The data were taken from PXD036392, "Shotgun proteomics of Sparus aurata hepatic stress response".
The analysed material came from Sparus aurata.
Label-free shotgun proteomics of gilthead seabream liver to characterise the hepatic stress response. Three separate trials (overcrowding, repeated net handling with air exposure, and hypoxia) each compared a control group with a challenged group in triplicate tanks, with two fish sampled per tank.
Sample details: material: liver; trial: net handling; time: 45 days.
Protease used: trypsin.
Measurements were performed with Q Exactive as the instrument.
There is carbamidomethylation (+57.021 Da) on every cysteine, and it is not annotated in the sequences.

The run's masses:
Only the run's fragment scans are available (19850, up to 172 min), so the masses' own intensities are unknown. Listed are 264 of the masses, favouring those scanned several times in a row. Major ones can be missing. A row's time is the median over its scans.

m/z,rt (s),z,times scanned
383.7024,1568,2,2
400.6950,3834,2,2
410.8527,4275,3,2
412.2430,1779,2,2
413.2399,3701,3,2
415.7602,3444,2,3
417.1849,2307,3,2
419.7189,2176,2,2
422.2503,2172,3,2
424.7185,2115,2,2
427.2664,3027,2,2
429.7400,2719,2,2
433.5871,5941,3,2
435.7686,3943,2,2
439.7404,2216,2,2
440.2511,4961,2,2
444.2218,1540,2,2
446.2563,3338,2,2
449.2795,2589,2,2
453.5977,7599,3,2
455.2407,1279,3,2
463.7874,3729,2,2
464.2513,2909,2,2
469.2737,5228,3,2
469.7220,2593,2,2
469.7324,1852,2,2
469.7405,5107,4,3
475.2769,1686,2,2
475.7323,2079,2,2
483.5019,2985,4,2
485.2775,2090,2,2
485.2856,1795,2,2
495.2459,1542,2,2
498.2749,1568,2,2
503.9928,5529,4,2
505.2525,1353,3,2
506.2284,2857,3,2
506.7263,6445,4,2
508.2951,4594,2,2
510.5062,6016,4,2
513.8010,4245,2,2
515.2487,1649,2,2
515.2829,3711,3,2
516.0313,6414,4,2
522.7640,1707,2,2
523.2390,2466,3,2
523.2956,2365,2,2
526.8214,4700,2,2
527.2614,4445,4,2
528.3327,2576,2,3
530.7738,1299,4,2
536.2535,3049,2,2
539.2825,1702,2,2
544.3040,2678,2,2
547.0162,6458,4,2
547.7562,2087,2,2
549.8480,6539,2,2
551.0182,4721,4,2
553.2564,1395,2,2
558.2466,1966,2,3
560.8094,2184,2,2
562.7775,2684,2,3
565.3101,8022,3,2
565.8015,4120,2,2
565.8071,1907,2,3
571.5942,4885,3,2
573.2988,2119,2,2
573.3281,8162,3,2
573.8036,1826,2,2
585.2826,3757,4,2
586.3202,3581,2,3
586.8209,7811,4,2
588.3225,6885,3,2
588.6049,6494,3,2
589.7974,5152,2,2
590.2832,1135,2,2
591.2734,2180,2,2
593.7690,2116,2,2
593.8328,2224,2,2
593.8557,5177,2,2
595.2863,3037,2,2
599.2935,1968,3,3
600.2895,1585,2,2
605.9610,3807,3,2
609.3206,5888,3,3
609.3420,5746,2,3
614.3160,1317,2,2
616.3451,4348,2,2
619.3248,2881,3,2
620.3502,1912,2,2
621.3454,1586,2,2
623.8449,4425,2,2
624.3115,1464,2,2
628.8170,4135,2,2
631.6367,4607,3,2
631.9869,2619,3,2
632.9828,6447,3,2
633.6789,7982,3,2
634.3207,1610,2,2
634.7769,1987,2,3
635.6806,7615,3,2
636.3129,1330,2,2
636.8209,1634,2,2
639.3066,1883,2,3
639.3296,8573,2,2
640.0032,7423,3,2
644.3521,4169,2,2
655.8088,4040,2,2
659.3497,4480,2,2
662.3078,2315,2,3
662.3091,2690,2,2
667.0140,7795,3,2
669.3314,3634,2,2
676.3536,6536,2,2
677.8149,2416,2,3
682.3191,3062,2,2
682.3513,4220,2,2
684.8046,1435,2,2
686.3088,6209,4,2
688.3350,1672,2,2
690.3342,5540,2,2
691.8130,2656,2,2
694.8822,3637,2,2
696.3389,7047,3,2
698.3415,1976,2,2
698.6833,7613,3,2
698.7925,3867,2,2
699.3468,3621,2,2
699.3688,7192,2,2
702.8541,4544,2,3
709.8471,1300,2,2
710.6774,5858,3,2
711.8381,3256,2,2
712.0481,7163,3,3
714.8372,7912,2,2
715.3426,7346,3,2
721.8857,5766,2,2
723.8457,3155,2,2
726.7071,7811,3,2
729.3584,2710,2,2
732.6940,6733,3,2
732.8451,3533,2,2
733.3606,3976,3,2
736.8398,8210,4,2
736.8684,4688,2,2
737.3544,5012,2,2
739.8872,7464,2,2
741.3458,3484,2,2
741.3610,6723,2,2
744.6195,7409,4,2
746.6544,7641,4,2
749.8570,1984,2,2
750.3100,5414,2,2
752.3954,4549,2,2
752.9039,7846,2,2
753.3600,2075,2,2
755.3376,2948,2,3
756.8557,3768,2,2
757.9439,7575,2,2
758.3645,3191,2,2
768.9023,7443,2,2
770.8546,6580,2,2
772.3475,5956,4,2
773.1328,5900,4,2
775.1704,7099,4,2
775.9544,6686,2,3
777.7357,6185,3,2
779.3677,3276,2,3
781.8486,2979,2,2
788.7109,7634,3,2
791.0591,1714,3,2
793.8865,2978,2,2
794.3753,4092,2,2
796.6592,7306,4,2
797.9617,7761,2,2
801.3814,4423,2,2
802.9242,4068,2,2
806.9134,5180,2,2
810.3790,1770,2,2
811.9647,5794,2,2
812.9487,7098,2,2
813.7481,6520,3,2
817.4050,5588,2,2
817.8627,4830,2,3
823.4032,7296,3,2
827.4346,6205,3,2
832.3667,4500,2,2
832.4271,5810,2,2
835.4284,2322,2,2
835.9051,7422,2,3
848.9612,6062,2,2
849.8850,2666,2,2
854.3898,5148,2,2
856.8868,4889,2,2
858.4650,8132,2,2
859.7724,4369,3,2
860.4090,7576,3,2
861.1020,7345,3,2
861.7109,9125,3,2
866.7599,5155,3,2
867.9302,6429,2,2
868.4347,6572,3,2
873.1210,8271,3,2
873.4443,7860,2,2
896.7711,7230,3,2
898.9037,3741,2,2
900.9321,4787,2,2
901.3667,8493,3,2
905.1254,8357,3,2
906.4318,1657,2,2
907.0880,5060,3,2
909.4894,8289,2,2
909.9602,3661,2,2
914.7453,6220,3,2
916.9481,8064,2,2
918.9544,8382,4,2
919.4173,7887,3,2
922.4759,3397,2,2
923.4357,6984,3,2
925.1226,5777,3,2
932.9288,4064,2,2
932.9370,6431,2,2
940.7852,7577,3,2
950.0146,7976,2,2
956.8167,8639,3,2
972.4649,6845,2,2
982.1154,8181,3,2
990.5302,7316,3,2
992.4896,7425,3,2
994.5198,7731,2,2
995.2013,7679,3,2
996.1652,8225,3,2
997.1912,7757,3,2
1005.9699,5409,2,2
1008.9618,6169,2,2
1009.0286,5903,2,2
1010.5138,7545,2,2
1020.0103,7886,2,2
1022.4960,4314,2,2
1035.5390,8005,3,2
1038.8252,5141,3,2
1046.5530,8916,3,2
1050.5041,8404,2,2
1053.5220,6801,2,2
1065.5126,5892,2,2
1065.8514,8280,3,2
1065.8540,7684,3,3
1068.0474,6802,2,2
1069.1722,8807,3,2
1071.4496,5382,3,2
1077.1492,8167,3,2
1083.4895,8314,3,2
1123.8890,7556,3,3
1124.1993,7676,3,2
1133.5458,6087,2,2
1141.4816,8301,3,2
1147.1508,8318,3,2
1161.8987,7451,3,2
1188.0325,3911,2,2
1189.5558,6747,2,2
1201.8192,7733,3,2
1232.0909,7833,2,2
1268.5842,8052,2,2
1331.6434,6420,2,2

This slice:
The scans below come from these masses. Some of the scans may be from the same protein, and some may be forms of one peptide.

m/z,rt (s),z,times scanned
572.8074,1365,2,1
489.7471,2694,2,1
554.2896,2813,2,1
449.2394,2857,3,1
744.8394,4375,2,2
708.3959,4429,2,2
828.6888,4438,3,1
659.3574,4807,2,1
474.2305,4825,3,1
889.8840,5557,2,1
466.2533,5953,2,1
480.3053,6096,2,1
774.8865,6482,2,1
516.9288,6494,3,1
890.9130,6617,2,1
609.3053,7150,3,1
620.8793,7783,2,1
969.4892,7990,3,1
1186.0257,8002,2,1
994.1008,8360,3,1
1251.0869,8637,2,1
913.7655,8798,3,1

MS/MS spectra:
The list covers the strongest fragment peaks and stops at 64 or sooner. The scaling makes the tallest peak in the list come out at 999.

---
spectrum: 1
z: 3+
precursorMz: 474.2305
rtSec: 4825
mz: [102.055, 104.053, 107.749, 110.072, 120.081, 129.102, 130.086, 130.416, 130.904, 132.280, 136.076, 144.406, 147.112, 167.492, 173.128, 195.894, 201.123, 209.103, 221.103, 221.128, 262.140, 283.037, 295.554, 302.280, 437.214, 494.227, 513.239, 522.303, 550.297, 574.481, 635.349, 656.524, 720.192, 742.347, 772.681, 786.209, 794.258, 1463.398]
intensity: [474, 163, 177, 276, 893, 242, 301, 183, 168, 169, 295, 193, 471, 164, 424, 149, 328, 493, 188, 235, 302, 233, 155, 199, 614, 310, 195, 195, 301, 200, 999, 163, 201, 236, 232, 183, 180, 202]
Peaks accounted for: [(147.112, "y1"), (262.140, "y2"), (494.227, "y4"), (742.347, "y6"), (209.103, "b2"), (437.214, "b4"), (550.297, "b5"), (129.102, "y1-18"), (130.086, "y1-17"), (522.303, "a5"), (102.055, "E immonium"), (104.053, "M immonium"), (110.072, "H immonium"), (120.081, "F immonium")]
Ranked matches:
- AHLDIETFTMDK (confidence 99%)
Source protein: Argininosuccinate synthase (ASS1, A0A671YST2)

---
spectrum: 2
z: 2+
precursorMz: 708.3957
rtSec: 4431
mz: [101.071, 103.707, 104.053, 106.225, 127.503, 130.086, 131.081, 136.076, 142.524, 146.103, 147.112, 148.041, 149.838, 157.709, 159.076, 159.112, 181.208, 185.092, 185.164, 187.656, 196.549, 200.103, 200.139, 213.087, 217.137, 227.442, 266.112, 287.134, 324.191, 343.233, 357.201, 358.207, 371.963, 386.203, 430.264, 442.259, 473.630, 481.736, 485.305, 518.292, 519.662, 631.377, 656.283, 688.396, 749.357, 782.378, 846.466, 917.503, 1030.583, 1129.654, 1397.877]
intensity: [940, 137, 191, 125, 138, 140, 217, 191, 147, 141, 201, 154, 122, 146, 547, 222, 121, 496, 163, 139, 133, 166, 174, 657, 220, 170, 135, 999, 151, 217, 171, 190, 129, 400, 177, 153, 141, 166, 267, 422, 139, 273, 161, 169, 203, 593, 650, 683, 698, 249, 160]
Peaks accounted for: [(147.112, "y1"), (518.292, "y5"), (631.377, "y6"), (846.466, "y8"), (917.503, "y9"), (1030.583, "y10"), (1129.654, "y11"), (159.076, "b2"), (287.134, "b3"), (386.203, "b4"), (130.086, "y1-17"), (131.081, "a2"), (358.207, "a4"), (101.071, "Q immonium")]
Ranked matches:
- SAQVLASQLGNSLK (confidence 99%)
Source protein: Hexose-6-phosphate dehydrogenase/glucose 1-dehydrogenase (H6PD, A0A671WC99)

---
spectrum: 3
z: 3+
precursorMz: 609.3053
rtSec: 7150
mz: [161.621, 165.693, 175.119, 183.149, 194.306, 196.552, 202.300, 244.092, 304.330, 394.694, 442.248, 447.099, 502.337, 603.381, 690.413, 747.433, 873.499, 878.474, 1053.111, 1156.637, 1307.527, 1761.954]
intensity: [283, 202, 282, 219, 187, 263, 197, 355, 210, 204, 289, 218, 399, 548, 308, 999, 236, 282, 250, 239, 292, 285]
Peaks accounted for: [(175.119, "y1"), (502.337, "y4"), (603.381, "y5"), (690.413, "y6"), (747.433, "y7"), (878.474, "y8"), (244.092, "b3")]
Ranked matches:
- GGEM[Oxidation]IETLTMGSTTLIR (confidence 80%)
- GGEMIETLTM[Oxidation]GSTTLIR (confidence 5%)
Too few site-determining ions to place the modification firmly.
Source protein: Fatty acid-binding protein, liver-type (Q4QY75)

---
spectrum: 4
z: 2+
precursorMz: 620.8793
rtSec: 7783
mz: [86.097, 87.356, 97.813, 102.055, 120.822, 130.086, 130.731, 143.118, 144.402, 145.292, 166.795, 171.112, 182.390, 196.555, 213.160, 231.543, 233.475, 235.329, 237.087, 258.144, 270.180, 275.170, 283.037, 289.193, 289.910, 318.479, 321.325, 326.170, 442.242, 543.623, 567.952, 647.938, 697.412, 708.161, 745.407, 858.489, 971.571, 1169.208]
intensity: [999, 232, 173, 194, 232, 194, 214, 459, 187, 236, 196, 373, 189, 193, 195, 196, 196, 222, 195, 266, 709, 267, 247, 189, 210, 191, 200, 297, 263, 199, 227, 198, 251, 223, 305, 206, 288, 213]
Peaks accounted for: [(275.170, "y2"), (745.407, "y6"), (858.489, "y7"), (971.571, "y8"), (171.112, "b2"), (270.180, "b3"), (130.086, "y1-17"), (258.144, "y2-17"), (143.118, "a2"), (213.160, "internal IV"), (86.097, "L/I immonium"), (102.055, "E immonium")]
Ranked matches:
- GIVLLEELVQK (confidence 99%)
Source protein: Mitochondrial fission 1 protein (FIS1, A0A671UIU9)

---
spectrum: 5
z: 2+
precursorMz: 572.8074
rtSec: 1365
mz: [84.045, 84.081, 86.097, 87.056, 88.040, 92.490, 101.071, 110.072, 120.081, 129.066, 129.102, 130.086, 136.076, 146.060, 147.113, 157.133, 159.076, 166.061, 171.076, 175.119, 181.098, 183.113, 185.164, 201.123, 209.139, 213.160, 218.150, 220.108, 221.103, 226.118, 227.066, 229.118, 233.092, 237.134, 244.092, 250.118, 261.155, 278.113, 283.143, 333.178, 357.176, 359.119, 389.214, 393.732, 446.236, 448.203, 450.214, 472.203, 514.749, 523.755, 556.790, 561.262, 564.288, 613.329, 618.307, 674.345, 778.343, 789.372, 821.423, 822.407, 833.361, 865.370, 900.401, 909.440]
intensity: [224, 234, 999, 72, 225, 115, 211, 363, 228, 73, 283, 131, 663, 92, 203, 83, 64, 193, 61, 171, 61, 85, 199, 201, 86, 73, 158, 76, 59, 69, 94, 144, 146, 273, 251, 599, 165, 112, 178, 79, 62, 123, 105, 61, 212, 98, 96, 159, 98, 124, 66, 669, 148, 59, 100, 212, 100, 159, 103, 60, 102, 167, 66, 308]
Peaks accounted for: no ion series assigned
Ranked matches: not identified

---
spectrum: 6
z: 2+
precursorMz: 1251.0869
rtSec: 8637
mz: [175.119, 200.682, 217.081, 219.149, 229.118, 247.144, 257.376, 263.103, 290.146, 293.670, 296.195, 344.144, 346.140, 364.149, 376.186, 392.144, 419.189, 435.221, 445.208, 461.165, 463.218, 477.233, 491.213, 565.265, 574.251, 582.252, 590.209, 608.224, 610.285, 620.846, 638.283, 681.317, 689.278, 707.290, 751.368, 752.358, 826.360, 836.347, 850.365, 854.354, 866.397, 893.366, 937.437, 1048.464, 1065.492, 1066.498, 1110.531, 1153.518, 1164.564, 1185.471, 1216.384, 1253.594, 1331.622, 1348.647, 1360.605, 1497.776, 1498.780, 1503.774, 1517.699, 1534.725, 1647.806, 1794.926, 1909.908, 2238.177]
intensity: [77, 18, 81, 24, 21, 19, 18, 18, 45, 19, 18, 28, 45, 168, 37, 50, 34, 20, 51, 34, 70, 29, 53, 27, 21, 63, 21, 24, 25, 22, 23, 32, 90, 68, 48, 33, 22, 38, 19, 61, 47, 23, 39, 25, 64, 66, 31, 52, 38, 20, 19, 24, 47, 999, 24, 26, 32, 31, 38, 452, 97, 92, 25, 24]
Peaks accounted for: [(175.119, "y1"), (290.146, "y2"), (419.189, "y3"), (582.252, "y4"), (681.317, "y5"), (752.358, "y6"), (866.397, "y7"), (937.437, "y8"), (1065.492, "y9"), (1164.564, "y10"), (1348.647, "y12"), (1534.725, "y13"), (1647.806, "y14"), (1909.908, "y16"), (217.081, "b2"), (364.149, "b3"), (463.218, "b4"), (707.290, "b6"), (854.354, "b7"), (1153.518, "b9"), (1048.464, "y9-17"), (1331.622, "y12-17"), (1517.699, "y13-17"), (346.140, "b3-18"), (445.208, "b4-18"), (574.251, "b5-18"), (689.278, "b6-18"), (836.347, "b7-18"), (435.221, "a4"), (826.360, "a7"), (219.149, "internal FV-28"), (229.118, "internal VE"), (247.144, "internal FV"), (263.103, "internal DF"), (344.144, "internal VED"), (376.186, "internal EFV"), (392.144, "internal EDF"), (491.213, "internal FVED"), (1066.498, "y9 isotope")]
Ranked matches:
- SEFVEDFIWPSVQANAVYEDR (confidence 99%)
Source protein: Argininosuccinate synthase (ASS1, A0A671YST2)

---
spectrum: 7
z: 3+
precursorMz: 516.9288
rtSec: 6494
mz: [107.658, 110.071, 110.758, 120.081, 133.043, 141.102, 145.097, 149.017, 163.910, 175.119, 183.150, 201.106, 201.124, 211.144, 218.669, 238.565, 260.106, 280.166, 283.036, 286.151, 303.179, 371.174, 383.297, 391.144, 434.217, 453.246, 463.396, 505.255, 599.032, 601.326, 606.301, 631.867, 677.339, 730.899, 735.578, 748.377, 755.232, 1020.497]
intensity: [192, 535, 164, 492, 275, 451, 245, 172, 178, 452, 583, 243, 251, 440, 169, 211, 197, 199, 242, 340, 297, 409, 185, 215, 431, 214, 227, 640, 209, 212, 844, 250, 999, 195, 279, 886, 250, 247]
Peaks accounted for: [(175.119, "y1"), (303.179, "y2"), (434.217, "y3"), (505.255, "y4"), (606.301, "y5"), (677.339, "y6"), (748.377, "y7"), (201.124, "b2"), (286.151, "y2-17"), (371.174, "internal PLC"), (133.043, "C(cam) immonium")]
Ranked matches:
- LSMPLCVAATAMQR (confidence 99%)
Source protein: (S)-2-hydroxy-acid oxidase (hao1, A0A671VAE1)

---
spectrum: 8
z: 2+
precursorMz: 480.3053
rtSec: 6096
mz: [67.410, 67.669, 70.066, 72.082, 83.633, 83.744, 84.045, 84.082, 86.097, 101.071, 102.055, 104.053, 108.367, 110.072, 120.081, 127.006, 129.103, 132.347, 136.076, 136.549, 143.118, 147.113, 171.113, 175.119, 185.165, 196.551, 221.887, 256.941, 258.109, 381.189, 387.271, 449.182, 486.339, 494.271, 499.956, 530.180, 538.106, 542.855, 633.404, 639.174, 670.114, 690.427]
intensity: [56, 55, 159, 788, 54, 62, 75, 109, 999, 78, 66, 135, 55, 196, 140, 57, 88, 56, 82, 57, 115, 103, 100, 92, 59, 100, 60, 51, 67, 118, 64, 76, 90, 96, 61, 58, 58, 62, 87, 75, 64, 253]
Peaks accounted for: [(175.119, "y1"), (387.271, "y3"), (486.339, "y4"), (633.404, "y5"), (690.427, "y6"), (171.113, "b2"), (143.118, "a2"), (72.082, "V immonium"), (86.097, "L/I immonium"), (120.081, "F immonium")]
Ranked matches:
- LGVGFVLVR (confidence 99%)
Source protein: Adenine phosphoribosyltransferase (APRT, A0A671VU80)

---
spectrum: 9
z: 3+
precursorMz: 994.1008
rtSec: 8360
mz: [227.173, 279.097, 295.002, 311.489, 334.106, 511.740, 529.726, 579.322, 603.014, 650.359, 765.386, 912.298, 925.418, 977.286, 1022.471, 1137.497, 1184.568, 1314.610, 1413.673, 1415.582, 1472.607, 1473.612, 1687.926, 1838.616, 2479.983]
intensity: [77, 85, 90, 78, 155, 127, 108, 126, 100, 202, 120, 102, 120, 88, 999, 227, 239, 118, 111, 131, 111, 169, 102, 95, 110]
Peaks accounted for: [(579.322, "y5"), (650.359, "y6"), (765.386, "y7"), (925.418, "y8"), (1022.471, "y9"), (511.740, "y9^2"), (1137.497, "y10"), (1415.582, "y12"), (1472.607, "y13"), (279.097, "internal DY"), (334.106, "internal SMD"), (1473.612, "y13 isotope")]
Ranked matches:
- SLYNEELVSMDVQGDYDPCDASGFIR (confidence 90%)
Source protein: Argininosuccinate synthase (ASS1, A0A671YST2)

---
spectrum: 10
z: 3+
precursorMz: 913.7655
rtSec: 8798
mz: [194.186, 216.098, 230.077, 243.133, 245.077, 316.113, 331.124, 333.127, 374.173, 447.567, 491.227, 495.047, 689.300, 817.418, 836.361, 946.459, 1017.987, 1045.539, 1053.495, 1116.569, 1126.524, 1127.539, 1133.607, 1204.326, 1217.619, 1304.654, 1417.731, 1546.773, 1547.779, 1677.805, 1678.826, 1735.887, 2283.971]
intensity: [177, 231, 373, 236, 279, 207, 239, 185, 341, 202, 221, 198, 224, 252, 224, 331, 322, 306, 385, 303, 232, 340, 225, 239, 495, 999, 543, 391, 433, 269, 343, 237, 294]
Peaks accounted for: [(817.418, "y6"), (946.459, "y7"), (1045.539, "y8"), (1116.569, "y9"), (1217.619, "y10"), (1304.654, "y11"), (1417.731, "y12"), (1546.773, "y13"), (1677.805, "y14"), (1017.987, "y17^2"), (1053.495, "y18^2"), (216.098, "internal NT"), (230.077, "internal DN"), (243.133, "internal EL"), (245.077, "internal DE"), (316.113, "internal ADE"), (331.124, "internal DNT"), (374.173, "internal ELM"), (1547.779, "y13 isotope")]
Ranked matches:
- GVDNTFADELMELSTAVEHQEYIK (confidence 90%)
Source protein: Complement component 1 Q subcomponent-binding protein, mitochondrial (C1QBP, A0A671TRC9)

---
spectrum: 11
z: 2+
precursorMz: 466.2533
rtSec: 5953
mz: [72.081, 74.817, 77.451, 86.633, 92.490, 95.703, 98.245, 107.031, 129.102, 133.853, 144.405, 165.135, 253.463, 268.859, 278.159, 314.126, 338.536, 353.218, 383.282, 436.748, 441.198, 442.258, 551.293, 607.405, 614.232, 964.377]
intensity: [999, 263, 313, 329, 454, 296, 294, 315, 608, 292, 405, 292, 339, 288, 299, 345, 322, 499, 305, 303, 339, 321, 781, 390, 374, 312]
Peaks accounted for: no ion series assigned
Ranked matches: unassigned

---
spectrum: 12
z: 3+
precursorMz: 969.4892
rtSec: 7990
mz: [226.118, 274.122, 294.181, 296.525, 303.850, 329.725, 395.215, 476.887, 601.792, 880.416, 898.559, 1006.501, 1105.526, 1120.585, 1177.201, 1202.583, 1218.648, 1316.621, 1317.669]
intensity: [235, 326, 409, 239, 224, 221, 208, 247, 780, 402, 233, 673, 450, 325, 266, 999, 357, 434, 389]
Peaks accounted for: [(880.416, "y8"), (1105.526, "y10"), (1202.583, "y11"), (601.792, "y11^2"), (1316.621, "y12"), (274.122, "b2"), (226.118, "internal PQ"), (294.181, "internal PPV")]
Ranked matches:
- LCPPVPGQALMDLVVNPPQPGEPSHEK (confidence 60%)
Source protein: alanine transaminase (Q6K0C2), if the peptide is right

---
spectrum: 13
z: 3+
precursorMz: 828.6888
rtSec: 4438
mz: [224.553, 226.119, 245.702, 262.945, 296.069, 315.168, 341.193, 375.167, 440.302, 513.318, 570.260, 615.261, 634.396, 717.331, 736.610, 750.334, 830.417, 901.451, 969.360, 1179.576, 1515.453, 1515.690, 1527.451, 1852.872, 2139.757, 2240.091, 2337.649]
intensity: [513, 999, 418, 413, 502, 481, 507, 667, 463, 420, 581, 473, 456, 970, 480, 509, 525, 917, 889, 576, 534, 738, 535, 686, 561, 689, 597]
Peaks accounted for: [(341.193, "y3"), (570.260, "y5"), (717.331, "y6"), (830.417, "y7"), (901.451, "y8"), (1515.690, "y13"), (375.167, "b3"), (969.360, "b9")]
Ranked matches:
- NPYGDYDGSPQCTQALFDNHGK (confidence 90%)
Source protein: Glutathione S-transferase LANCL1 (LANCL1, A0A671WZI2)

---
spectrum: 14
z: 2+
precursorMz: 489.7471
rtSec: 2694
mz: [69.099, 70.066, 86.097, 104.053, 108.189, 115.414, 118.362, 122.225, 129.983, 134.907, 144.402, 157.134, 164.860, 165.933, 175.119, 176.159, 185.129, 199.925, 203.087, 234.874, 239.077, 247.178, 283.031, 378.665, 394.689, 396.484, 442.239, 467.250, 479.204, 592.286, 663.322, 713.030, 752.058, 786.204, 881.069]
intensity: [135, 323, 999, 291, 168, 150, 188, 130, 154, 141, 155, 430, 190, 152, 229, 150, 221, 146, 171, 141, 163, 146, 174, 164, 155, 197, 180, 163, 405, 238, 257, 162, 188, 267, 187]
Peaks accounted for: [(175.119, "y1"), (479.204, "y4"), (592.286, "y5"), (663.322, "y6"), (185.129, "b2"), (157.134, "a2"), (86.097, "L/I immonium"), (104.053, "M immonium")]
Ranked matches:
- LAMALSGCR (confidence 99%)
Source protein: (S)-2-hydroxy-acid oxidase (hao1, A0A671VAE1)

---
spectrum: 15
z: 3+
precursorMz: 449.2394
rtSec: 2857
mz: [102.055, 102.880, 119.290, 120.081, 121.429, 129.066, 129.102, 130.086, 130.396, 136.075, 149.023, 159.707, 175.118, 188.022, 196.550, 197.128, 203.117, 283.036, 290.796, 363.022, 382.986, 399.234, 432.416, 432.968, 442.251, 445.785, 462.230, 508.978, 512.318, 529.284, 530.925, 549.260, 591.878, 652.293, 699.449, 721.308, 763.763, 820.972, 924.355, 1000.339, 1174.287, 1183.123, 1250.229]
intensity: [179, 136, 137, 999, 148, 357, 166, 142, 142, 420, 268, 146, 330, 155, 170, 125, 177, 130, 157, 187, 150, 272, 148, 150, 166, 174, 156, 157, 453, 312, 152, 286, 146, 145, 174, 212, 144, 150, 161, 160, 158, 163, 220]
Peaks accounted for: [(175.118, "y1"), (462.230, "y4"), (549.260, "y5"), (721.308, "y7"), (399.234, "b3"), (512.318, "b4"), (102.055, "E immonium")]
Ranked matches:
- RLELLGDSAESR (confidence 99%)
Source protein: Eukaryotic translation elongation factor 1 epsilon 1 (EEF1E1, A0A671VQ13)

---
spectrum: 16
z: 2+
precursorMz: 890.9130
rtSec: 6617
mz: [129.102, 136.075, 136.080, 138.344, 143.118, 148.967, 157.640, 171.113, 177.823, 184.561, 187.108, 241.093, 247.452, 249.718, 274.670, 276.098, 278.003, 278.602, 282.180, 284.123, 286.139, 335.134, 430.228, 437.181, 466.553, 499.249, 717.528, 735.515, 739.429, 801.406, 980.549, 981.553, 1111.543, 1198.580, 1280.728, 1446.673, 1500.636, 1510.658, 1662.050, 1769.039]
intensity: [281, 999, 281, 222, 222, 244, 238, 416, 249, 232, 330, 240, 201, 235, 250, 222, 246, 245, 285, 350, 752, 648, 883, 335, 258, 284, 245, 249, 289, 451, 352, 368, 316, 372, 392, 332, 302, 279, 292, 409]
Peaks accounted for: [(430.228, "y4"), (801.406, "y9"), (1111.543, "y11"), (1198.580, "y12"), (1446.673, "y14"), (335.134, "b3"), (129.102, "y1-18"), (499.249, "y5-18"), (284.123, "internal PAD"), (136.075, "Y immonium")]
Ranked matches:
- NGYTFSFYGGGLSPADK (confidence 90%)
Source protein: Hexose-6-phosphate dehydrogenase/glucose 1-dehydrogenase (H6PD, A0A671WC99)

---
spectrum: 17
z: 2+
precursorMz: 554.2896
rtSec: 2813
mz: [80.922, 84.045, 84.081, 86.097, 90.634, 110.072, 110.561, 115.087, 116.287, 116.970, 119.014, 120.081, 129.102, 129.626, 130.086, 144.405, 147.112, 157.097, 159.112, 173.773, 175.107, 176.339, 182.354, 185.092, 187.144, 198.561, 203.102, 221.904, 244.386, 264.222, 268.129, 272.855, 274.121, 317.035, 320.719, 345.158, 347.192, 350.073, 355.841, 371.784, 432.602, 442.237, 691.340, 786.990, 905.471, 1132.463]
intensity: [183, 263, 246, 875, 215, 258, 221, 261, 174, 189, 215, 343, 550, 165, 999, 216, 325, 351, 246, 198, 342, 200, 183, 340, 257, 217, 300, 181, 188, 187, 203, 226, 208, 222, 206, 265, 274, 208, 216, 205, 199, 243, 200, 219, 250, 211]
Peaks accounted for: [(147.112, "y1"), (347.192, "y3"), (691.340, "y6"), (905.471, "y8"), (203.102, "b2"), (129.102, "y1-18"), (130.086, "y1-17"), (185.092, "b2-18"), (175.107, "a2"), (345.158, "internal LCA"), (84.045, "E-18 immonium"), (84.081, "K-17 immonium"), (86.097, "L/I immonium")]
Ranked matches:
- TTTLCALAEK (confidence 90%)
Source protein: alanine transaminase (Q6K0C2)

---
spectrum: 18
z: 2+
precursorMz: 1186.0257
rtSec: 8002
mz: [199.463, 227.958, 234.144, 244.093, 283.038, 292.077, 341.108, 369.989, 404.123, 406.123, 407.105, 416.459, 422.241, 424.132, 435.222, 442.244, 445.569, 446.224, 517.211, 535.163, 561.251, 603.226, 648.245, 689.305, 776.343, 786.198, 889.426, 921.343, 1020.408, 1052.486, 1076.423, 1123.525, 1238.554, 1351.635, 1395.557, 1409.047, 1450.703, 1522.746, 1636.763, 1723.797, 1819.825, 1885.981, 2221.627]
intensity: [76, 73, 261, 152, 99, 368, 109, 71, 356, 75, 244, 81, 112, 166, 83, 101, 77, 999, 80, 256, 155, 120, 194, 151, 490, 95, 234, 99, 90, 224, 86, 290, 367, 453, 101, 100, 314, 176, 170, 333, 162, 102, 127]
Peaks accounted for: [(234.144, "y2"), (446.224, "y4"), (561.251, "y5"), (689.305, "y6"), (776.343, "y7"), (889.426, "y8"), (1052.486, "y9"), (1123.525, "y10"), (1238.554, "y11"), (1351.635, "y12"), (1450.703, "y13"), (1636.763, "y15"), (1723.797, "y16"), (292.077, "b2"), (407.105, "b3"), (535.163, "b4"), (648.245, "b5"), (921.343, "b8"), (1020.408, "b9"), (244.093, "internal DQ"), (404.123, "internal CDQ"), (435.222, "internal AYLS"), (517.211, "internal CDQI")]
Ranked matches:
- MCDQISDAVLDAYLSQDPDSK (confidence 99%)
Source protein: S-adenosylmethionine synthase (mat2al, A0A671WKB1)

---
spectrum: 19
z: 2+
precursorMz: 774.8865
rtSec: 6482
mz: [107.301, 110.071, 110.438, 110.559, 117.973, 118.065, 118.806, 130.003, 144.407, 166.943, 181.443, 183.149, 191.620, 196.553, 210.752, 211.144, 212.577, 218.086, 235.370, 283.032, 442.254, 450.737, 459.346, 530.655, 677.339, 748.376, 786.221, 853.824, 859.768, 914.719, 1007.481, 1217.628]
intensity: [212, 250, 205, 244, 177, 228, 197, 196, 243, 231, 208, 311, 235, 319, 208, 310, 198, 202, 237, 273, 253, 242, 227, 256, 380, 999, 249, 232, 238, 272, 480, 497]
Peaks accounted for: [(677.339, "y6"), (748.376, "y7"), (1007.481, "y9"), (1217.628, "y11")]
Ranked matches:
- LSMPLCVAATAMQR (confidence 90%)
Source protein: (S)-2-hydroxy-acid oxidase (hao1, A0A671VAE1)

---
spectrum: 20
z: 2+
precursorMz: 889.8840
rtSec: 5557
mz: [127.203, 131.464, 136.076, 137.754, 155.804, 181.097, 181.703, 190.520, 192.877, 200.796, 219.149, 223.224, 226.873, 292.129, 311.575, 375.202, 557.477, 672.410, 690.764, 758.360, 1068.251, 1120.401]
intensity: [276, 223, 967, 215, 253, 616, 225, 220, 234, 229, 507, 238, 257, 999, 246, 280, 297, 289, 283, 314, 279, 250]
Peaks accounted for: [(758.360, "y5"), (375.202, "b3"), (219.149, "a2"), (136.076, "Y immonium")]
Ranked matches:
- VFQECNNESFWYR (confidence 60%)
Source protein: OCIA domain-containing protein 1 (ociad1, A0A671YHS1), if the peptide is right

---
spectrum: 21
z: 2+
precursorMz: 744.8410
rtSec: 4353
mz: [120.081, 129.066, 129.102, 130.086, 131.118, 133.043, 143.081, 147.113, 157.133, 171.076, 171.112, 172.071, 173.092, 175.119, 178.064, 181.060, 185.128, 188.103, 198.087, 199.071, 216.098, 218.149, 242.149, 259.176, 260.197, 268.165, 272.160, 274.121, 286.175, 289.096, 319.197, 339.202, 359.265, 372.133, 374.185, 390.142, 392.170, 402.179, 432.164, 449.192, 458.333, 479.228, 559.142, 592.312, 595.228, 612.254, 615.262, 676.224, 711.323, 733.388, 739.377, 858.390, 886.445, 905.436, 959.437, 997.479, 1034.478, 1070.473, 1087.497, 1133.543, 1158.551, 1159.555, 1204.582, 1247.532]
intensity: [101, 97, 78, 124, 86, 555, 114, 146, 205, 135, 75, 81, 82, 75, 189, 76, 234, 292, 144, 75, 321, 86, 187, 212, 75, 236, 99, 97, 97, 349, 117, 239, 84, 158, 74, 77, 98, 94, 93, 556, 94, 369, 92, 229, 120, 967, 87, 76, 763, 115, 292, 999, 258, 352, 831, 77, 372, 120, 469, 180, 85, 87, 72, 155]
Peaks accounted for: [(147.113, "y1"), (218.149, "y2"), (319.197, "y3"), (479.228, "y4"), (592.312, "y5"), (739.377, "y6"), (886.445, "y7"), (1158.551, "y10"), (216.098, "b2"), (129.102, "y1-18"), (130.086, "y1-17"), (997.479, "y8-17"), (198.087, "b2-18"), (199.071, "b2-17"), (188.103, "a2"), (120.081, "F immonium"), (133.043, "C(cam) immonium"), (1159.555, "y10 isotope")]
Ranked matches:
- NTN[Deamidated]GSQFFLCTAK (confidence 98%)
Source protein: Peptidyl-prolyl cis-trans isomerase (LOC115592637, A0A671YJV0)

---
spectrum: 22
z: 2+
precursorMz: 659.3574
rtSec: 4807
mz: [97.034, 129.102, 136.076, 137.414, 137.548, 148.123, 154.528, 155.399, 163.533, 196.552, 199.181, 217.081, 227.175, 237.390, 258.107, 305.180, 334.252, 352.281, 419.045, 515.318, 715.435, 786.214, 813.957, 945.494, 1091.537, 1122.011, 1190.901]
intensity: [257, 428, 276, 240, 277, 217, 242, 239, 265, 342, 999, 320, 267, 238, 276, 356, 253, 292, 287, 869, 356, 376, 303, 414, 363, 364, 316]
Peaks accounted for: [(305.180, "y3"), (515.318, "y5"), (715.435, "y7"), (1091.537, "y10"), (227.175, "b2"), (129.102, "y1-18"), (199.181, "a2")]
Ranked matches:
- ILDTCSLPLTGK (confidence 90%)
Source protein: Succinyl-CoA:3-ketoacid-coenzyme A transferase (OXCT2, A0A671V3I3)

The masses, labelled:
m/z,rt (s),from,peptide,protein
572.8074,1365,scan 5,unlabelled,-
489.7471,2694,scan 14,LAMALSGCR,hao1
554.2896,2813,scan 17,TTTLCALAEK,alanine transaminase (Q6K0C2)
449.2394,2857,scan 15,RLELLGDSAESR,EEF1E1
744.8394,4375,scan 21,NTN[Deamidated]GSQFFLCTAK,Peptidyl-prolyl cis-trans isomerase (A0A671YJV0)
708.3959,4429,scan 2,SAQVLASQLGNSLK,H6PD
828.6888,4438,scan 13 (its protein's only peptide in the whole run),NPYGDYDGSPQCTQALFDNHGK,LANCL1 (rests on one peptide)
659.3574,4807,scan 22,ILDTCSLPLTGK,OXCT2
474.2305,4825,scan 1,AHLDIETFTMDK,ASS1
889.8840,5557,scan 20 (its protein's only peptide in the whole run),VFQECNNESFWYR (uncertain),"ociad1, if the peptide is right (rests on one peptide)"
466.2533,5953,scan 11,unlabelled,-
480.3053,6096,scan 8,LGVGFVLVR,APRT
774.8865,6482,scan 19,LSMPLCVAATAMQR,hao1
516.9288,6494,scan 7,LSMPLCVAATAMQR,hao1
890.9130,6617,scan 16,NGYTFSFYGGGLSPADK,H6PD
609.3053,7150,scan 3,GGEM[Oxidation]IETLTMGSTTLIR (site uncertain),"Fatty acid-binding protein, liver-type (Q4QY75)"
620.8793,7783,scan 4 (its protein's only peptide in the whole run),GIVLLEELVQK,FIS1 (rests on one peptide)
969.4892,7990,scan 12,LCPPVPGQALMDLVVNPPQPGEPSHEK (uncertain),"alanine transaminase (Q6K0C2), if the peptide is right"
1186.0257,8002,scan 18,MCDQISDAVLDAYLSQDPDSK,mat2al
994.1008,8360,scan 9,SLYNEELVSMDVQGDYDPCDASGFIR,ASS1
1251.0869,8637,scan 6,SEFVEDFIWPSVQANAVYEDR,ASS1
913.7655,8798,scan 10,GVDNTFADELMELSTAVEHQEYIK,C1QBP

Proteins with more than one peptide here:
- Scans 1, 6 and 9: 3 peptides of Argininosuccinate synthase (ASS1, A0A671YST2). These scans cover residues 65-85, 292-303 and 367-392 of its 412 residues.
- Scans 2 and 16: 2 peptides of Hexose-6-phosphate dehydrogenase/glucose 1-dehydrogenase (H6PD, A0A671WC99). These scans cover residues 61-77 and 187-200 of its 786 residues.
- Scans 7, 14 and 19: 2 peptides of (S)-2-hydroxy-acid oxidase (hao1, A0A671VAE1). These scans cover residues 71-84 and 346-354 of its 373 residues.